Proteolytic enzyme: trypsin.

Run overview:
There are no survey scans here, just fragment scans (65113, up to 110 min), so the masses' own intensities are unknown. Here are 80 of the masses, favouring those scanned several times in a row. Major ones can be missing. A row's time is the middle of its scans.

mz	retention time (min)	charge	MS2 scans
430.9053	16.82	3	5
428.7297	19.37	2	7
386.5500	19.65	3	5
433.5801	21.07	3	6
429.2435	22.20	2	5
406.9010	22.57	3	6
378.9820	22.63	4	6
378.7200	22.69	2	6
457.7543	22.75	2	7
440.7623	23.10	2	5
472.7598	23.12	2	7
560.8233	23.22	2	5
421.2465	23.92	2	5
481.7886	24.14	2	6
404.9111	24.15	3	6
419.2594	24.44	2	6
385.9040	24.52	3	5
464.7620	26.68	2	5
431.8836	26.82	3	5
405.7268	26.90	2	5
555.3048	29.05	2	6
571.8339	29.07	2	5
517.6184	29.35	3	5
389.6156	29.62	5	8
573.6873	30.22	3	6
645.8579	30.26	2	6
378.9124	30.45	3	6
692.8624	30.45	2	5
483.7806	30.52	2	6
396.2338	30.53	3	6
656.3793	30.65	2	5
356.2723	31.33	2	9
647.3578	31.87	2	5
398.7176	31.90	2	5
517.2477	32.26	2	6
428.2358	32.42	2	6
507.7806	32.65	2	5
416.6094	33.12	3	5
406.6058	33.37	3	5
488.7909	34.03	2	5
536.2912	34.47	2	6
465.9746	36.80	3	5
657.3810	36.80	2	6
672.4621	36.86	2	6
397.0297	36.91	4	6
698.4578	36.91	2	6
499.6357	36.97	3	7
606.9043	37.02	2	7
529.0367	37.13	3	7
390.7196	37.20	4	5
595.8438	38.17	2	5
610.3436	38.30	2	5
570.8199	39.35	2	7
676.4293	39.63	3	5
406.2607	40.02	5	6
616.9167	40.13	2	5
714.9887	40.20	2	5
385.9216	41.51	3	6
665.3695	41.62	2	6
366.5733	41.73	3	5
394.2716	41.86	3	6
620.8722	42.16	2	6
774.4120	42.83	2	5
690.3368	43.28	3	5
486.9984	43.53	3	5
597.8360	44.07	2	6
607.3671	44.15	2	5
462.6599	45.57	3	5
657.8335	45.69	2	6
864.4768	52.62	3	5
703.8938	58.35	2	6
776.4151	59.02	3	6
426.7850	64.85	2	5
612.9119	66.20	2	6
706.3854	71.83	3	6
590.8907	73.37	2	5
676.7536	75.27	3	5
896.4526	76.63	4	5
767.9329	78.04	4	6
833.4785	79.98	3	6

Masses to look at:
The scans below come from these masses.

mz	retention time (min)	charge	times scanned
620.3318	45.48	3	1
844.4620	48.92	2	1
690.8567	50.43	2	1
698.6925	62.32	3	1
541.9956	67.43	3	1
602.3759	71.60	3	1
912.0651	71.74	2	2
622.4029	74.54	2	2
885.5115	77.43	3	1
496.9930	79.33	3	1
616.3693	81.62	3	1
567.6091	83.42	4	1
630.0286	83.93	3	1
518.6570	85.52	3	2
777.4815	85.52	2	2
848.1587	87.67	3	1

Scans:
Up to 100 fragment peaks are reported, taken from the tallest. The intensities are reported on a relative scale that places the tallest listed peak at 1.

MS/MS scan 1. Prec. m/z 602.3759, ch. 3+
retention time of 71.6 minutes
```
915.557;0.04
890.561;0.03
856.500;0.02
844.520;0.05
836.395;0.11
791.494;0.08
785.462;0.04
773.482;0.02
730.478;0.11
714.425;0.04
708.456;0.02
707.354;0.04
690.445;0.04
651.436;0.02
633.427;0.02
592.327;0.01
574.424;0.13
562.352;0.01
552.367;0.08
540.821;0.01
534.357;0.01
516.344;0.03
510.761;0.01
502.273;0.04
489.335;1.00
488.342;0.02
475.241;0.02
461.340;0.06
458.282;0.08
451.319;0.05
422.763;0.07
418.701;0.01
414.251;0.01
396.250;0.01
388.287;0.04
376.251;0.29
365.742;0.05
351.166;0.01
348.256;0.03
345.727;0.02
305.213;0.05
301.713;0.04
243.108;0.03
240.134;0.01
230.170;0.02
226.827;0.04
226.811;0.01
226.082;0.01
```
Proposed peptide: unassigned

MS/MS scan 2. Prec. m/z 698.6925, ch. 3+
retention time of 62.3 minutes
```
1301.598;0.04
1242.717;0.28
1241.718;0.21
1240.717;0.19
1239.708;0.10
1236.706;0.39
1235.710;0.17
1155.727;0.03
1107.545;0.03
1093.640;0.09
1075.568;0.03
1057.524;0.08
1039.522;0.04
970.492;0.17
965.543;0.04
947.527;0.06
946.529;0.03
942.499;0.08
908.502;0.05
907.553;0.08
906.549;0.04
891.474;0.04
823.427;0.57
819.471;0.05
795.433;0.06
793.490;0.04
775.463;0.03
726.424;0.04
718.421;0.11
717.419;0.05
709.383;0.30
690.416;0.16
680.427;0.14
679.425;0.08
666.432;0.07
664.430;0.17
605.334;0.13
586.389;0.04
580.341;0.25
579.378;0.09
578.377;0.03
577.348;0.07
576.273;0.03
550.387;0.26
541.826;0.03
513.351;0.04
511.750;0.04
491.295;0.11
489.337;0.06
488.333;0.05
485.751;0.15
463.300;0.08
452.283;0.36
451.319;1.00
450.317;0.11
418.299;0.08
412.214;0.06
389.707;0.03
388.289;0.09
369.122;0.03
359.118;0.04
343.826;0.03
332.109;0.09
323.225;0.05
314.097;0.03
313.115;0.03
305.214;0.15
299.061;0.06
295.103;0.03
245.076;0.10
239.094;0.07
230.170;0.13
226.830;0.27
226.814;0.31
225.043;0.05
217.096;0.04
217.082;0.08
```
Proposed peptide: [TMTpro]-FQENFSEDENVK[TMTpro] 99%
Peak identities: 305.214 (tag ion), 314.097 (internal SED-H2O), 332.109 (internal SED), 359.118 (internal DEN), 451.319 (y1), 452.283 (b1), 550.387 (y2), 580.341 (b2), 664.430 (y3), 709.383 (b3), 775.463 (y4-H2O), 795.433 (a4), 823.427 (b4), 891.474 (y5-NH3), 908.502 (y5), 942.499 (a5), 970.492 (b5), 1039.522 (b6-H2O), 1057.524 (b6), 1107.545 (y7-NH3), 1301.598 (b8)

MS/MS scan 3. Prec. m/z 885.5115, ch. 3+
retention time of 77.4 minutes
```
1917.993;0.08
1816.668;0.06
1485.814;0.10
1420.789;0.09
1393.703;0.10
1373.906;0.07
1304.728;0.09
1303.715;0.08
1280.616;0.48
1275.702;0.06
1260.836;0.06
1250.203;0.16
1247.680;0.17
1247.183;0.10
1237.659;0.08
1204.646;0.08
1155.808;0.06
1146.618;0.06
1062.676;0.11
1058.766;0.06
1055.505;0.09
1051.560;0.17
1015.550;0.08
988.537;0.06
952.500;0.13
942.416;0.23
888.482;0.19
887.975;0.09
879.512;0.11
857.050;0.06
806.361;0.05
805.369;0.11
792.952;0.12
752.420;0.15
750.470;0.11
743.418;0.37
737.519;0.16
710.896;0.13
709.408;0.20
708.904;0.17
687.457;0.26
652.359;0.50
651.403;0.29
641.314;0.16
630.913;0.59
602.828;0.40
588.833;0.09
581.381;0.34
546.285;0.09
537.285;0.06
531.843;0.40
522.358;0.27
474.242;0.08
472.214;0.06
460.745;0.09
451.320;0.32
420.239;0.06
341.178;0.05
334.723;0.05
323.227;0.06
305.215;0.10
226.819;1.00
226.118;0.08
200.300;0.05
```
Proposed peptide: [TMTpro]-K[TMTpro]PLDVVLPQLHEAMGGQGR via the M+1 peak 99%
Peak identities: 305.215 (tag ion), 474.242 (y5), 531.843 (b4^2), 581.381 (b5^2), 630.913 (b6^2), 687.457 (b7^2), 737.519 (b1), 805.369 (y8), 879.512 (prec-NH3^3), 942.416 (y9), 1055.505 (y10), 1062.676 (b4), 1260.836 (b6), 1280.616 (y12), 1373.906 (b7), 1393.703 (y13)

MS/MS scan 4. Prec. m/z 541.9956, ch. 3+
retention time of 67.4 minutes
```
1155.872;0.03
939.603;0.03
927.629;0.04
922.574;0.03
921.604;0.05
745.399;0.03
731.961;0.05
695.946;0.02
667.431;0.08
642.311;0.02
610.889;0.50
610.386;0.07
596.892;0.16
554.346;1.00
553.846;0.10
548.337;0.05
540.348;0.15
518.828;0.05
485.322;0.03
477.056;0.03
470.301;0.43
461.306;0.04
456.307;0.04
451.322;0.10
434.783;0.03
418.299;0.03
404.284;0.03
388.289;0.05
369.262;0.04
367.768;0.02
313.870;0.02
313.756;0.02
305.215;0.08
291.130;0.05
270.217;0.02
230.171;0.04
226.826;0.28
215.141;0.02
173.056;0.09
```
Proposed peptide: [TMTpro]-K[TMTpro]MAPALLTGN 99%
Peak identities: 173.056 (y2-NH3), 215.141 (internal LT), 291.130 (y3), 305.215 (tag ion), 369.262 (b1^2), 434.783 (b2^2), 470.301 (b3^2), 518.828 (b4^2), 554.346 (b5^2), 610.889 (b6^2), 667.431 (b7^2), 922.574 (b3-NH3), 939.603 (b3)

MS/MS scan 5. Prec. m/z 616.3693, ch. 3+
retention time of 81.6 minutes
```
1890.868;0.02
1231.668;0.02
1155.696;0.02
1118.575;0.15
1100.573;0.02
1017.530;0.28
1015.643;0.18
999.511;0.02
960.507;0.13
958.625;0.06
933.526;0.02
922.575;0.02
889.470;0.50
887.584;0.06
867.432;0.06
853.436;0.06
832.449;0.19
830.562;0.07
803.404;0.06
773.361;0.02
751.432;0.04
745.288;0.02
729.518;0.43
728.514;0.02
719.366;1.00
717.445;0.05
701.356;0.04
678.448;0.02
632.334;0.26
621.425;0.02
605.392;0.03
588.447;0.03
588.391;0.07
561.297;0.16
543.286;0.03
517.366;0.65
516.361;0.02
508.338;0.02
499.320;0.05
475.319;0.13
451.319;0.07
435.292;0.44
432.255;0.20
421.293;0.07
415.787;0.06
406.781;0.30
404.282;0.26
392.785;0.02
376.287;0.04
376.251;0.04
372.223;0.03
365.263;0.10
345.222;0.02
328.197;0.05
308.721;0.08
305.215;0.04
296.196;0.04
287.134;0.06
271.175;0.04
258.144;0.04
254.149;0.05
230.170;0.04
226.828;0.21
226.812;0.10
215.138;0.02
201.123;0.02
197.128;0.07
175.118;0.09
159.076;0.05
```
Proposed peptide: [TMTpro]-VLVLTGAGISAESGIR 99%
Peak identities: 159.076 (internal TG), 175.118 (y1), 197.128 (internal LT-H2O), 201.123 (internal IS), 215.138 (internal LT), 258.144 (internal GIS), 271.175 (y2-NH3), 287.134 (internal TGAG), 305.215 (tag ion), 328.197 (y3-NH3), 345.222 (y3), 376.287 (a1), 404.282 (b1), 432.255 (y4), 517.366 (b2), 543.286 (y5-H2O), 561.297 (y5), 632.334 (y6), 701.356 (y7-H2O), 719.366 (y7), 729.518 (b4), 830.562 (b5), 832.449 (y8), 887.584 (b6), 889.470 (y9), 958.625 (b7), 960.507 (y10), 999.511 (y11-H2O), 1015.643 (b8), 1017.530 (y11), 1100.573 (y12-H2O), 1118.575 (y12), 1231.668 (y13)

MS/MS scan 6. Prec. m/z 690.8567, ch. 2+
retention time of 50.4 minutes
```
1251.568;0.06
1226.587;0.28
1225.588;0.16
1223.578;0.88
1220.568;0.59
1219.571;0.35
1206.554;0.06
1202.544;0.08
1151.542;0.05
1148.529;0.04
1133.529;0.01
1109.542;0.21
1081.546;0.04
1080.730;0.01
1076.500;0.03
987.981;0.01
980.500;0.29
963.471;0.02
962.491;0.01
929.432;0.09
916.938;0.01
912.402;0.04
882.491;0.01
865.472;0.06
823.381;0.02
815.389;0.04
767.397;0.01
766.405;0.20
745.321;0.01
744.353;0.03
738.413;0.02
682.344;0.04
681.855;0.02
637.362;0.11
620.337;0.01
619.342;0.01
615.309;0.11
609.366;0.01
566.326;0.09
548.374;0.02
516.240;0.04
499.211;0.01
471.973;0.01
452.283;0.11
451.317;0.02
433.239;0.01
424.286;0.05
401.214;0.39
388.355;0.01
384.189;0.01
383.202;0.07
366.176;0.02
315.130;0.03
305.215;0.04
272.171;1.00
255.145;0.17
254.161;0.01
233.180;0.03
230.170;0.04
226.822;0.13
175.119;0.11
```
Proposed peptide: [TMTpro]-FNAEVDEPR 99%
Peak identities: 175.119 (y1), 254.161 (y2-H2O), 255.145 (y2-NH3), 272.171 (y2), 305.215 (tag ion), 315.130 (internal NAE), 383.202 (y3-H2O), 384.189 (y3-NH3), 401.214 (y3), 424.286 (a1), 452.283 (b1), 499.211 (y4-NH3), 516.240 (y4), 566.326 (b2), 609.366 (a3), 615.309 (y5), 620.337 (b3-NH3), 637.362 (b3), 681.855 (prec-H2O^2), 682.344 (prec-NH3^2), 738.413 (a4), 744.353 (y6), 766.405 (b4), 815.389 (y7), 865.472 (b5), 912.402 (y8-NH3), 929.432 (y8), 962.491 (b6-H2O), 963.471 (b6-NH3), 980.500 (b6), 1081.546 (a7), 1109.542 (b7)

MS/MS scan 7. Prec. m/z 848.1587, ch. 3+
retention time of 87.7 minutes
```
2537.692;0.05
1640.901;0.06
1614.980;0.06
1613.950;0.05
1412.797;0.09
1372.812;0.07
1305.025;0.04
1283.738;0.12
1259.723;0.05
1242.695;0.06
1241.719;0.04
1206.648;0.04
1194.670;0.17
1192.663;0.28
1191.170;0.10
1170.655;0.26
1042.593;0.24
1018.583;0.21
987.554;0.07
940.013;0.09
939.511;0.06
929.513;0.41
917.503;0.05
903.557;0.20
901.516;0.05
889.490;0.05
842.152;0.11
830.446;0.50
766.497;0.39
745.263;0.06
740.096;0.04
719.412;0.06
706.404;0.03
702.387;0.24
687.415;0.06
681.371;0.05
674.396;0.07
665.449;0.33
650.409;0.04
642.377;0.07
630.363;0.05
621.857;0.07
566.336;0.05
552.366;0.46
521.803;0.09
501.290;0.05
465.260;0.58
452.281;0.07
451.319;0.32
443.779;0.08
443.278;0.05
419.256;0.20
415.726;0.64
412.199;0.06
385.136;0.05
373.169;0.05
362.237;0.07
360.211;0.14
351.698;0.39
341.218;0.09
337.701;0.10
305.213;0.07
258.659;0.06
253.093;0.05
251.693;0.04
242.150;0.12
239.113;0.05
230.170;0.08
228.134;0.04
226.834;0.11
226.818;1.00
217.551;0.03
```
Proposed peptide: [TMTpro]-GGPWQVLQIQIDHTITK[TMTpro] 99%
Peak identities: 228.134 (internal QV), 239.113 (internal HT), 242.150 (internal LQ), 253.093 (internal DH), 305.213 (tag ion), 341.218 (internal QVL), 362.237 (b1), 412.199 (internal PWQ), 419.256 (b2), 443.278 (y5-H2O^2), 451.319 (y1), 452.281 (y5^2), 552.366 (y2), 566.336 (y7^2), 621.857 (y8-NH3^2), 630.363 (y8^2), 665.449 (y3), 674.396 (a4), 702.387 (b4), 766.497 (y4), 830.446 (b5), 842.152 (prec-H2O^3), 901.516 (a6), 903.557 (y5), 929.513 (b6), 939.511 (b14^2), 940.013 (b14^2 13C), 1018.583 (y6), 1042.593 (b7), 1170.655 (b8), 1241.719 (y8-H2O), 1242.695 (y8-NH3), 1259.723 (y8), 1283.738 (b9), 1372.812 (y9), 1613.950 (y11)

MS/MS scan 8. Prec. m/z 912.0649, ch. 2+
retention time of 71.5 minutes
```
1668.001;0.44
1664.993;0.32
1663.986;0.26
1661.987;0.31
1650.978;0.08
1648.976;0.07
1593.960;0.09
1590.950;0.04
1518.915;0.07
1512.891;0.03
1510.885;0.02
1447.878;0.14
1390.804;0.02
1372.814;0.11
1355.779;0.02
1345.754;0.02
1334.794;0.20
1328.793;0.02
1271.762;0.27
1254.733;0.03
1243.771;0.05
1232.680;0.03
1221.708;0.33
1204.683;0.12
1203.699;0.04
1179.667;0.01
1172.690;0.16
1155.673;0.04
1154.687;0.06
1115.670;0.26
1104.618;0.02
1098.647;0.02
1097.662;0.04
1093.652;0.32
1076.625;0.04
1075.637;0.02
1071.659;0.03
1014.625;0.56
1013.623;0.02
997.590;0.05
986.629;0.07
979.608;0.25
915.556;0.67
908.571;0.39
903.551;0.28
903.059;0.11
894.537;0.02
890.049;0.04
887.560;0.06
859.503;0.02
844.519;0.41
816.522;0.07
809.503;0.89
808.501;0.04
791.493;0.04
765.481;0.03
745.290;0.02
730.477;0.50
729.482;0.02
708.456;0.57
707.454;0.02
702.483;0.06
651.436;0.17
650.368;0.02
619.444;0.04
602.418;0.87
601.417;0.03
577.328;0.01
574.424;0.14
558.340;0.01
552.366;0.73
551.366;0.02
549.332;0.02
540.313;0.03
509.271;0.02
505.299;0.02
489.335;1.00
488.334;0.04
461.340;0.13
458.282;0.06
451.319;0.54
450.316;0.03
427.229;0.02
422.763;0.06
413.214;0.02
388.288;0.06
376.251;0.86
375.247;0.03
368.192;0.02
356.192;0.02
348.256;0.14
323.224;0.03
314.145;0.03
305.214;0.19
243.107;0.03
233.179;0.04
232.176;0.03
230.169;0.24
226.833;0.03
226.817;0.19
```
Proposed peptide: [TMTpro]-ALIQNAVTGVTK[TMTpro] 99%
Peak identities: 243.107 (internal QN), 305.214 (tag ion), 314.145 (internal QNA), 348.256 (a1), 356.192 (internal IQN), 376.251 (b1), 413.214 (internal QNAV), 427.229 (internal IQNA), 451.319 (y1), 461.340 (a2), 489.335 (b2), 552.366 (y2), 574.424 (a3), 602.418 (b3), 651.436 (y3), 702.483 (a4), 708.456 (y4), 730.477 (b4), 791.493 (y5-H2O), 809.503 (y5), 816.522 (a5), 844.519 (b5), 887.560 (a6), 903.059 (prec-H2O^2), 903.551 (prec-NH3^2), 908.571 (y6), 915.556 (b6), 979.608 (y7), 986.629 (a7), 997.590 (b7-NH3), 1014.625 (b7), 1075.637 (y8-H2O), 1076.625 (y8-NH3), 1093.652 (y8), 1097.662 (b8-H2O), 1098.647 (b8-NH3), 1115.670 (b8), 1154.687 (b9-H2O), 1155.673 (b9-NH3), 1172.690 (b9), 1203.699 (y9-H2O), 1204.683 (y9-NH3), 1221.708 (y9), 1243.771 (a10), 1254.733 (b10-NH3), 1271.762 (b10), 1334.794 (y10), 1355.779 (b11-NH3), 1372.814 (b11), 1447.878 (y11)

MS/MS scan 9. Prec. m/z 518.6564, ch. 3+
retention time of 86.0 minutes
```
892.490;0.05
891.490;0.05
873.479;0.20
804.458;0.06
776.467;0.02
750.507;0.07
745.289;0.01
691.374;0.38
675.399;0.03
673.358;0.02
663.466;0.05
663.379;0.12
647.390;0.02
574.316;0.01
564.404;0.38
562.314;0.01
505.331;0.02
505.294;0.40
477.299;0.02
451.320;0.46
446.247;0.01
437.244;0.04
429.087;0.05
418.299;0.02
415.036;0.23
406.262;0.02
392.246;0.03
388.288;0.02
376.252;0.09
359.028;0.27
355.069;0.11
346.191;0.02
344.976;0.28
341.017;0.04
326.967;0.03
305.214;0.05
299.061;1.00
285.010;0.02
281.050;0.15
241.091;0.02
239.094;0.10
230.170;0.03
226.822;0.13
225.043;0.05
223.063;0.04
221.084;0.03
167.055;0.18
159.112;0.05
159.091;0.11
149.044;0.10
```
Proposed peptide: [TMTpro]-AEWLSVLK[TMTpro] 99%
Peak identities: 159.091 (immonium W), 305.214 (tag ion), 376.252 (b1), 451.320 (y1), 477.299 (a2), 505.294 (b2), 564.404 (y2), 663.379 (a3), 663.466 (y3), 673.358 (b3-H2O), 691.374 (b3), 750.507 (y4), 776.467 (a4), 804.458 (b4), 873.479 (b5-H2O), 891.490 (b5), 892.490 (b5 13C)

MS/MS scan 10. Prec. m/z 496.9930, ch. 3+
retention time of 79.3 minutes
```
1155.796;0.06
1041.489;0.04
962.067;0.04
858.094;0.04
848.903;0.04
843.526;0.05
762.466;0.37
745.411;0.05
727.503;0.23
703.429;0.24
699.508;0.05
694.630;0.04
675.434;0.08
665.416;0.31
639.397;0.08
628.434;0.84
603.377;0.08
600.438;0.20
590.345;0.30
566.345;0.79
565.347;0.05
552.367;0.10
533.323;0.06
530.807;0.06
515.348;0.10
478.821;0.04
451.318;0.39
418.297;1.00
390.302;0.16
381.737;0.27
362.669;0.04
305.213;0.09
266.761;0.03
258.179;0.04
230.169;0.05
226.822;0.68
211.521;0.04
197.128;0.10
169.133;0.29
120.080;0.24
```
Proposed peptide: [TMTpro]-LPLVPVDK[TMTpro] 99%
Peak identities: 169.133 (internal VP-CO), 197.128 (internal VP), 305.213 (tag ion), 381.737 (y4^2), 390.302 (a1), 418.297 (b1), 451.318 (y1), 515.348 (b2), 566.345 (y2), 600.438 (a3), 628.434 (b3), 665.416 (y3), 699.508 (a4), 727.503 (b4), 762.466 (y4), 843.526 (y5-H2O)

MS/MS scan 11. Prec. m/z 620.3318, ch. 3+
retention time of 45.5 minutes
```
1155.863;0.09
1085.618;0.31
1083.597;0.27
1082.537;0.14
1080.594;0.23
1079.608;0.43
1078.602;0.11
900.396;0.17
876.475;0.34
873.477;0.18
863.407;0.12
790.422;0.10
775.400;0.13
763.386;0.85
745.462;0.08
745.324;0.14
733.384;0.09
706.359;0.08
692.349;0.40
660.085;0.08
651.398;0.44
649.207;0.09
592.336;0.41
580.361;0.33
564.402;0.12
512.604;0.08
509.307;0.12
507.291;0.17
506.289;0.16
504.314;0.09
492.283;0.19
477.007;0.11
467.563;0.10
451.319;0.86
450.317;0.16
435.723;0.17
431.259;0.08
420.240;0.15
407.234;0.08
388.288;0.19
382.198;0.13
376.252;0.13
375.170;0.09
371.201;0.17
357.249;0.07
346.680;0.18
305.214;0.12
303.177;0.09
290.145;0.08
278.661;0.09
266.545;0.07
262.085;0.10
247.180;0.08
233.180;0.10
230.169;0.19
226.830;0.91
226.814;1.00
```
Proposed peptide: [TMTpro]-DSNAAIM[Oxidation]NAAEK[TMTpro] 99%
Peak identities: 305.214 (tag ion), 375.170 (internal IM[Oxidation]N), 420.240 (b1), 451.319 (y1), 580.361 (y2), 651.398 (y3), 692.349 (b4), 763.386 (b5), 876.475 (b6)

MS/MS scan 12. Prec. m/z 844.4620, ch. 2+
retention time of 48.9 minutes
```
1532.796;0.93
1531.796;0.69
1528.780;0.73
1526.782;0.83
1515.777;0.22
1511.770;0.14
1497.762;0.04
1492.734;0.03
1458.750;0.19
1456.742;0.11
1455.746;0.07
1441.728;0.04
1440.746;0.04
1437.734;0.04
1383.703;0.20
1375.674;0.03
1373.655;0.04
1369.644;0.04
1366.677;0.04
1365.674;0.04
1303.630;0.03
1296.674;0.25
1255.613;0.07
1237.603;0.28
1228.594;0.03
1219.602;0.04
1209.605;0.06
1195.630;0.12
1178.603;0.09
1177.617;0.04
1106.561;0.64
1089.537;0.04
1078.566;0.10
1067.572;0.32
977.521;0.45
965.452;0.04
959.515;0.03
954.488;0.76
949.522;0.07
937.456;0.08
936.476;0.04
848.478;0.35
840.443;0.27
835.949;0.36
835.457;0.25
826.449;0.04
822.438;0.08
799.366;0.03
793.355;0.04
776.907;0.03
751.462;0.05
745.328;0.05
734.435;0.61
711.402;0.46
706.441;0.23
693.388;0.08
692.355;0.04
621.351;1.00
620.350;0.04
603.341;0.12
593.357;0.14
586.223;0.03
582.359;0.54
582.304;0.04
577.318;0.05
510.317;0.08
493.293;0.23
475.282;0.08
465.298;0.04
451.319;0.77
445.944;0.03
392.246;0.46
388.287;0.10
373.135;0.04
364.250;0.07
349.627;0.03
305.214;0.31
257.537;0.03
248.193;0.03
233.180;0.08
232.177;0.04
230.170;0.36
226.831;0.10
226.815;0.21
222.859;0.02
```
Proposed peptide: [TMTpro]-STQINEEMK[TMTpro] 99%
Peak identities: 305.214 (tag ion), 364.250 (a1), 373.135 (internal NEE), 392.246 (b1), 451.319 (y1), 465.298 (a2), 475.282 (b2-H2O), 493.293 (b2), 582.359 (y2), 593.357 (a3), 603.341 (b3-H2O), 621.351 (b3), 693.388 (y3-H2O), 706.441 (a4), 711.402 (y3), 734.435 (b4), 822.438 (y4-H2O), 835.457 (prec-H2O^2), 835.949 (prec-NH3^2), 840.443 (y4), 848.478 (b5), 936.476 (y5-H2O), 937.456 (y5-NH3), 949.522 (a6), 954.488 (y5), 959.515 (b6-H2O), 977.521 (b6), 1067.572 (y6), 1078.566 (a7), 1089.537 (b7-NH3), 1106.561 (b7), 1177.617 (y7-H2O), 1178.603 (y7-NH3), 1195.630 (y7), 1209.605 (a8), 1219.602 (b8-H2O), 1237.603 (b8), 1296.674 (y8)

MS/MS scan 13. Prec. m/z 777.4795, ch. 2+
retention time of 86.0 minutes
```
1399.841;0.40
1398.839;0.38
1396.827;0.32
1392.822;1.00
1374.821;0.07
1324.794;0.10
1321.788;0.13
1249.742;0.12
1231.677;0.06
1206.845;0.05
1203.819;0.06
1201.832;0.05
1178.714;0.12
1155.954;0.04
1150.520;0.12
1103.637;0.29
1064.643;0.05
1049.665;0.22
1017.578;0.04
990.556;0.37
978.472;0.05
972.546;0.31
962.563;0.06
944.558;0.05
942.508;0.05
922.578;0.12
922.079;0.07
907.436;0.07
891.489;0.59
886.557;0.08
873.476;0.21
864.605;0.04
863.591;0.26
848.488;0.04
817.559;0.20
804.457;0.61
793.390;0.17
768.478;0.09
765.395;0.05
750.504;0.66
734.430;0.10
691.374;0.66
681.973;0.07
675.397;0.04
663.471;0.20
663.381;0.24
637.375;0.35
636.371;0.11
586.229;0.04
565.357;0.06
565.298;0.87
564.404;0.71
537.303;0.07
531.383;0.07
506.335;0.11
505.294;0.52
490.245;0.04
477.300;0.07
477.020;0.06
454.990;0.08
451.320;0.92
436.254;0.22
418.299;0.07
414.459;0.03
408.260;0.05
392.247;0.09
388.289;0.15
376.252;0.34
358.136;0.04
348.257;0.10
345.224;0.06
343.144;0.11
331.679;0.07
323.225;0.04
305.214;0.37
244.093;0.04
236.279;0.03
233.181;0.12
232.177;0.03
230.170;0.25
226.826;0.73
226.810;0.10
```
The same neutral mass as scan 9, in a different charge state and at about the same time. The peaks in common include scan 9's b2, b3, b4, b5, y1, y2, y3 and y4.
Proposed peptide: [TMTpro]-AEWLSVLK[TMTpro] 99%
Peak identities: 305.214 (tag ion), 348.257 (a1), 376.252 (b1), 451.320 (y1), 477.300 (a2), 505.294 (b2), 564.404 (y2), 663.381 (a3), 663.471 (y3), 691.374 (b3), 750.504 (y4), 768.478 (prec-H2O^2), 804.457 (b4), 863.591 (y5), 873.476 (b5-H2O), 891.489 (b5), 962.563 (a6), 972.546 (b6-H2O), 990.556 (b6), 1049.665 (y6), 1103.637 (b7), 1178.714 (y7)
Probably co-isolated: [TMTpro]-MEPMNAGDLAFFDK[TMTpro]IPLK[TMTpro]R (4+), giving 565.298 (b2), 793.390 (b4), 817.559 (y4), 907.436 (b5), 978.472 (b6), 1150.520 (b8)

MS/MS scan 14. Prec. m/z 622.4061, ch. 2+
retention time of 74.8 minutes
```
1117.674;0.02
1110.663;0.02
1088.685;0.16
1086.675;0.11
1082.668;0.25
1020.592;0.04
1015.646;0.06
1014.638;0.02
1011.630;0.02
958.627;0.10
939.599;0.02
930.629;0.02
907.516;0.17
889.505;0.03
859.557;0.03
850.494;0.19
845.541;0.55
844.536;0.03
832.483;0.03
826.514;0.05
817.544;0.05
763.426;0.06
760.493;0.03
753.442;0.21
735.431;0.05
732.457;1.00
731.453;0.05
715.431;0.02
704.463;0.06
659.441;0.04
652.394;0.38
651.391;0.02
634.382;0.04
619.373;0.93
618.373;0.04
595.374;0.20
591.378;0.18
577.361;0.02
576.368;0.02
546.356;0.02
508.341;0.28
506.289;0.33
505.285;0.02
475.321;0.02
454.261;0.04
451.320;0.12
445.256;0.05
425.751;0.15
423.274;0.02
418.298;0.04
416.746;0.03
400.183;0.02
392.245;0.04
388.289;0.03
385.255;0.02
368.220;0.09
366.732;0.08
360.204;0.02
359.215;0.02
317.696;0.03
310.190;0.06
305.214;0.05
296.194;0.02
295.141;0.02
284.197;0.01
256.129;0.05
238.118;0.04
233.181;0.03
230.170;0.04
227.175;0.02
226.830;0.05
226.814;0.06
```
Proposed peptide: [TMTpro]-IASIAVPLR 90%
Peak identities: 305.214 (tag ion), 385.255 (y3), 418.298 (b1), 576.368 (b3), 760.493 (b5), 826.514 (y8), 859.557 (b6)

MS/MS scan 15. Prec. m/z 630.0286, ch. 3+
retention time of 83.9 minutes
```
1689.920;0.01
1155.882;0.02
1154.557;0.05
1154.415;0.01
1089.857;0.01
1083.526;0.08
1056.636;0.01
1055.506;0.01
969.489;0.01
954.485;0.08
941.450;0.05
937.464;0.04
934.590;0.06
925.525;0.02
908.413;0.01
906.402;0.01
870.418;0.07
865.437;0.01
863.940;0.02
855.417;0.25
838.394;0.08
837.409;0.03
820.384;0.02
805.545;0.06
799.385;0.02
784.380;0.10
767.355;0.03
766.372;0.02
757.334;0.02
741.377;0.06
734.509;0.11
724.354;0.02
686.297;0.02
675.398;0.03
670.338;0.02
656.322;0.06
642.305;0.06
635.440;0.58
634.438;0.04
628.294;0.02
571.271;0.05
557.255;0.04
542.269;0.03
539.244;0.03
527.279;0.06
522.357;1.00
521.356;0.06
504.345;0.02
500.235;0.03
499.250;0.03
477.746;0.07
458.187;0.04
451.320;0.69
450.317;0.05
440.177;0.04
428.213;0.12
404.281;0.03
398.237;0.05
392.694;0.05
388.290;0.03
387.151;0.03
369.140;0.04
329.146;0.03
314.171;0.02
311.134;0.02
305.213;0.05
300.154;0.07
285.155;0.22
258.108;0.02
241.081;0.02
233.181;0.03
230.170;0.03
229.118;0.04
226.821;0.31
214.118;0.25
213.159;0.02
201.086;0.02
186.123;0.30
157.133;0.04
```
Proposed peptide: NVALEEQAVEAVLAK[TMTpro] 99%
Peak identities: 186.123 (a2), 201.086 (internal EA), 213.159 (internal VL), 214.118 (b2), 229.118 (internal VE), 258.108 (internal EQ), 285.155 (b3), 300.154 (internal AVE), 305.213 (tag ion), 311.134 (internal EQA-H2O), 314.171 (internal ALE), 329.146 (internal EQA), 369.140 (internal EEQ-H2O), 387.151 (internal EEQ), 398.237 (b4), 428.213 (internal EQAV), 451.320 (y1), 458.187 (internal EEQA), 500.235 (internal LEEQ), 504.345 (y2-H2O), 522.357 (y2), 527.279 (b5), 635.440 (y3), 656.322 (b6), 734.509 (y4), 766.372 (b7-H2O), 767.355 (b7-NH3), 784.380 (b7), 805.545 (y5), 837.409 (b8-H2O), 838.394 (b8-NH3), 855.417 (b8), 934.590 (y6), 937.464 (b9-NH3), 954.485 (b9), 1083.526 (b10), 1154.557 (b11)

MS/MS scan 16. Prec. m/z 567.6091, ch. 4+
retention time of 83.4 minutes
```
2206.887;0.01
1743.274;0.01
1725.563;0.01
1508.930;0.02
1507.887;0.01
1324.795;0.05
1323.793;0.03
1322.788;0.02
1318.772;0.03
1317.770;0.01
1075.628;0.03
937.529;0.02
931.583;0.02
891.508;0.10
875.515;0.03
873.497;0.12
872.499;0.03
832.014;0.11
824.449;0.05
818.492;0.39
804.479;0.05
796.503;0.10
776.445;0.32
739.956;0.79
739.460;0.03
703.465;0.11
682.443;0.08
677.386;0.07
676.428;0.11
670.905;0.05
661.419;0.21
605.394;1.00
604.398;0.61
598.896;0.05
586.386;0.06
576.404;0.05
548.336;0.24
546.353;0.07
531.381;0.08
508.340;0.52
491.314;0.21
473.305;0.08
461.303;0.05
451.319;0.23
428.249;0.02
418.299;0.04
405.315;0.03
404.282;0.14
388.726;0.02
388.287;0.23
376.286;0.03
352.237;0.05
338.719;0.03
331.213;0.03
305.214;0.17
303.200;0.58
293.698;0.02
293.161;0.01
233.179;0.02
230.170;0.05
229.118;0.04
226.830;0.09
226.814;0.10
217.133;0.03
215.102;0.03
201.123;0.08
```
Proposed peptide: [TMTpro]-VSLVDLK[TMTpro]DLAPGK[TMTpro] 99%
Peak identities: 201.123 (internal SL), 215.102 (internal VD), 229.118 (internal DL), 303.200 (y3^2), 305.214 (tag ion), 338.719 (y4^2), 376.286 (a1), 404.282 (b1), 451.319 (y1), 473.305 (b2-H2O), 491.314 (b2), 508.340 (y2), 548.336 (internal K[TMTpro]D), 576.404 (a3), 586.386 (b3-H2O), 604.398 (b3), 605.394 (y3), 661.419 (internal DLK[TMTpro]), 676.428 (y4), 682.443 (b7^2), 703.465 (b4), 739.956 (b8^2), 776.445 (internal DLK[TMTpro]D), 796.503 (b9^2), 818.492 (b5), 832.014 (b10^2), 931.583 (b6)

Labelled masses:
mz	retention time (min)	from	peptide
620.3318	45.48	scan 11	[TMTpro]-DSNAAIM[Oxidation]NAAEK[TMTpro]
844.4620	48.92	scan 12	[TMTpro]-STQINEEMK[TMTpro]
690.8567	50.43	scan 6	[TMTpro]-FNAEVDEPR
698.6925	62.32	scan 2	[TMTpro]-FQENFSEDENVK[TMTpro]
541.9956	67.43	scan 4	[TMTpro]-K[TMTpro]MAPALLTGN
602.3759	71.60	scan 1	not assigned
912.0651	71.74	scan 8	[TMTpro]-ALIQNAVTGVTK[TMTpro]
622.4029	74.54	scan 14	[TMTpro]-IASIAVPLR
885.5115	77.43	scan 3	[TMTpro]-K[TMTpro]PLDVVLPQLHEAMGGQGR via the M+1 peak
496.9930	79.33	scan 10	[TMTpro]-LPLVPVDK[TMTpro]
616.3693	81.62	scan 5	[TMTpro]-VLVLTGAGISAESGIR
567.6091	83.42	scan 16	[TMTpro]-VSLVDLK[TMTpro]DLAPGK[TMTpro]
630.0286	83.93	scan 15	NVALEEQAVEAVLAK[TMTpro]
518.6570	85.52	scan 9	[TMTpro]-AEWLSVLK[TMTpro]
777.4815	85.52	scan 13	[TMTpro]-AEWLSVLK[TMTpro]
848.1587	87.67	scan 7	[TMTpro]-GGPWQVLQIQIDHTITK[TMTpro]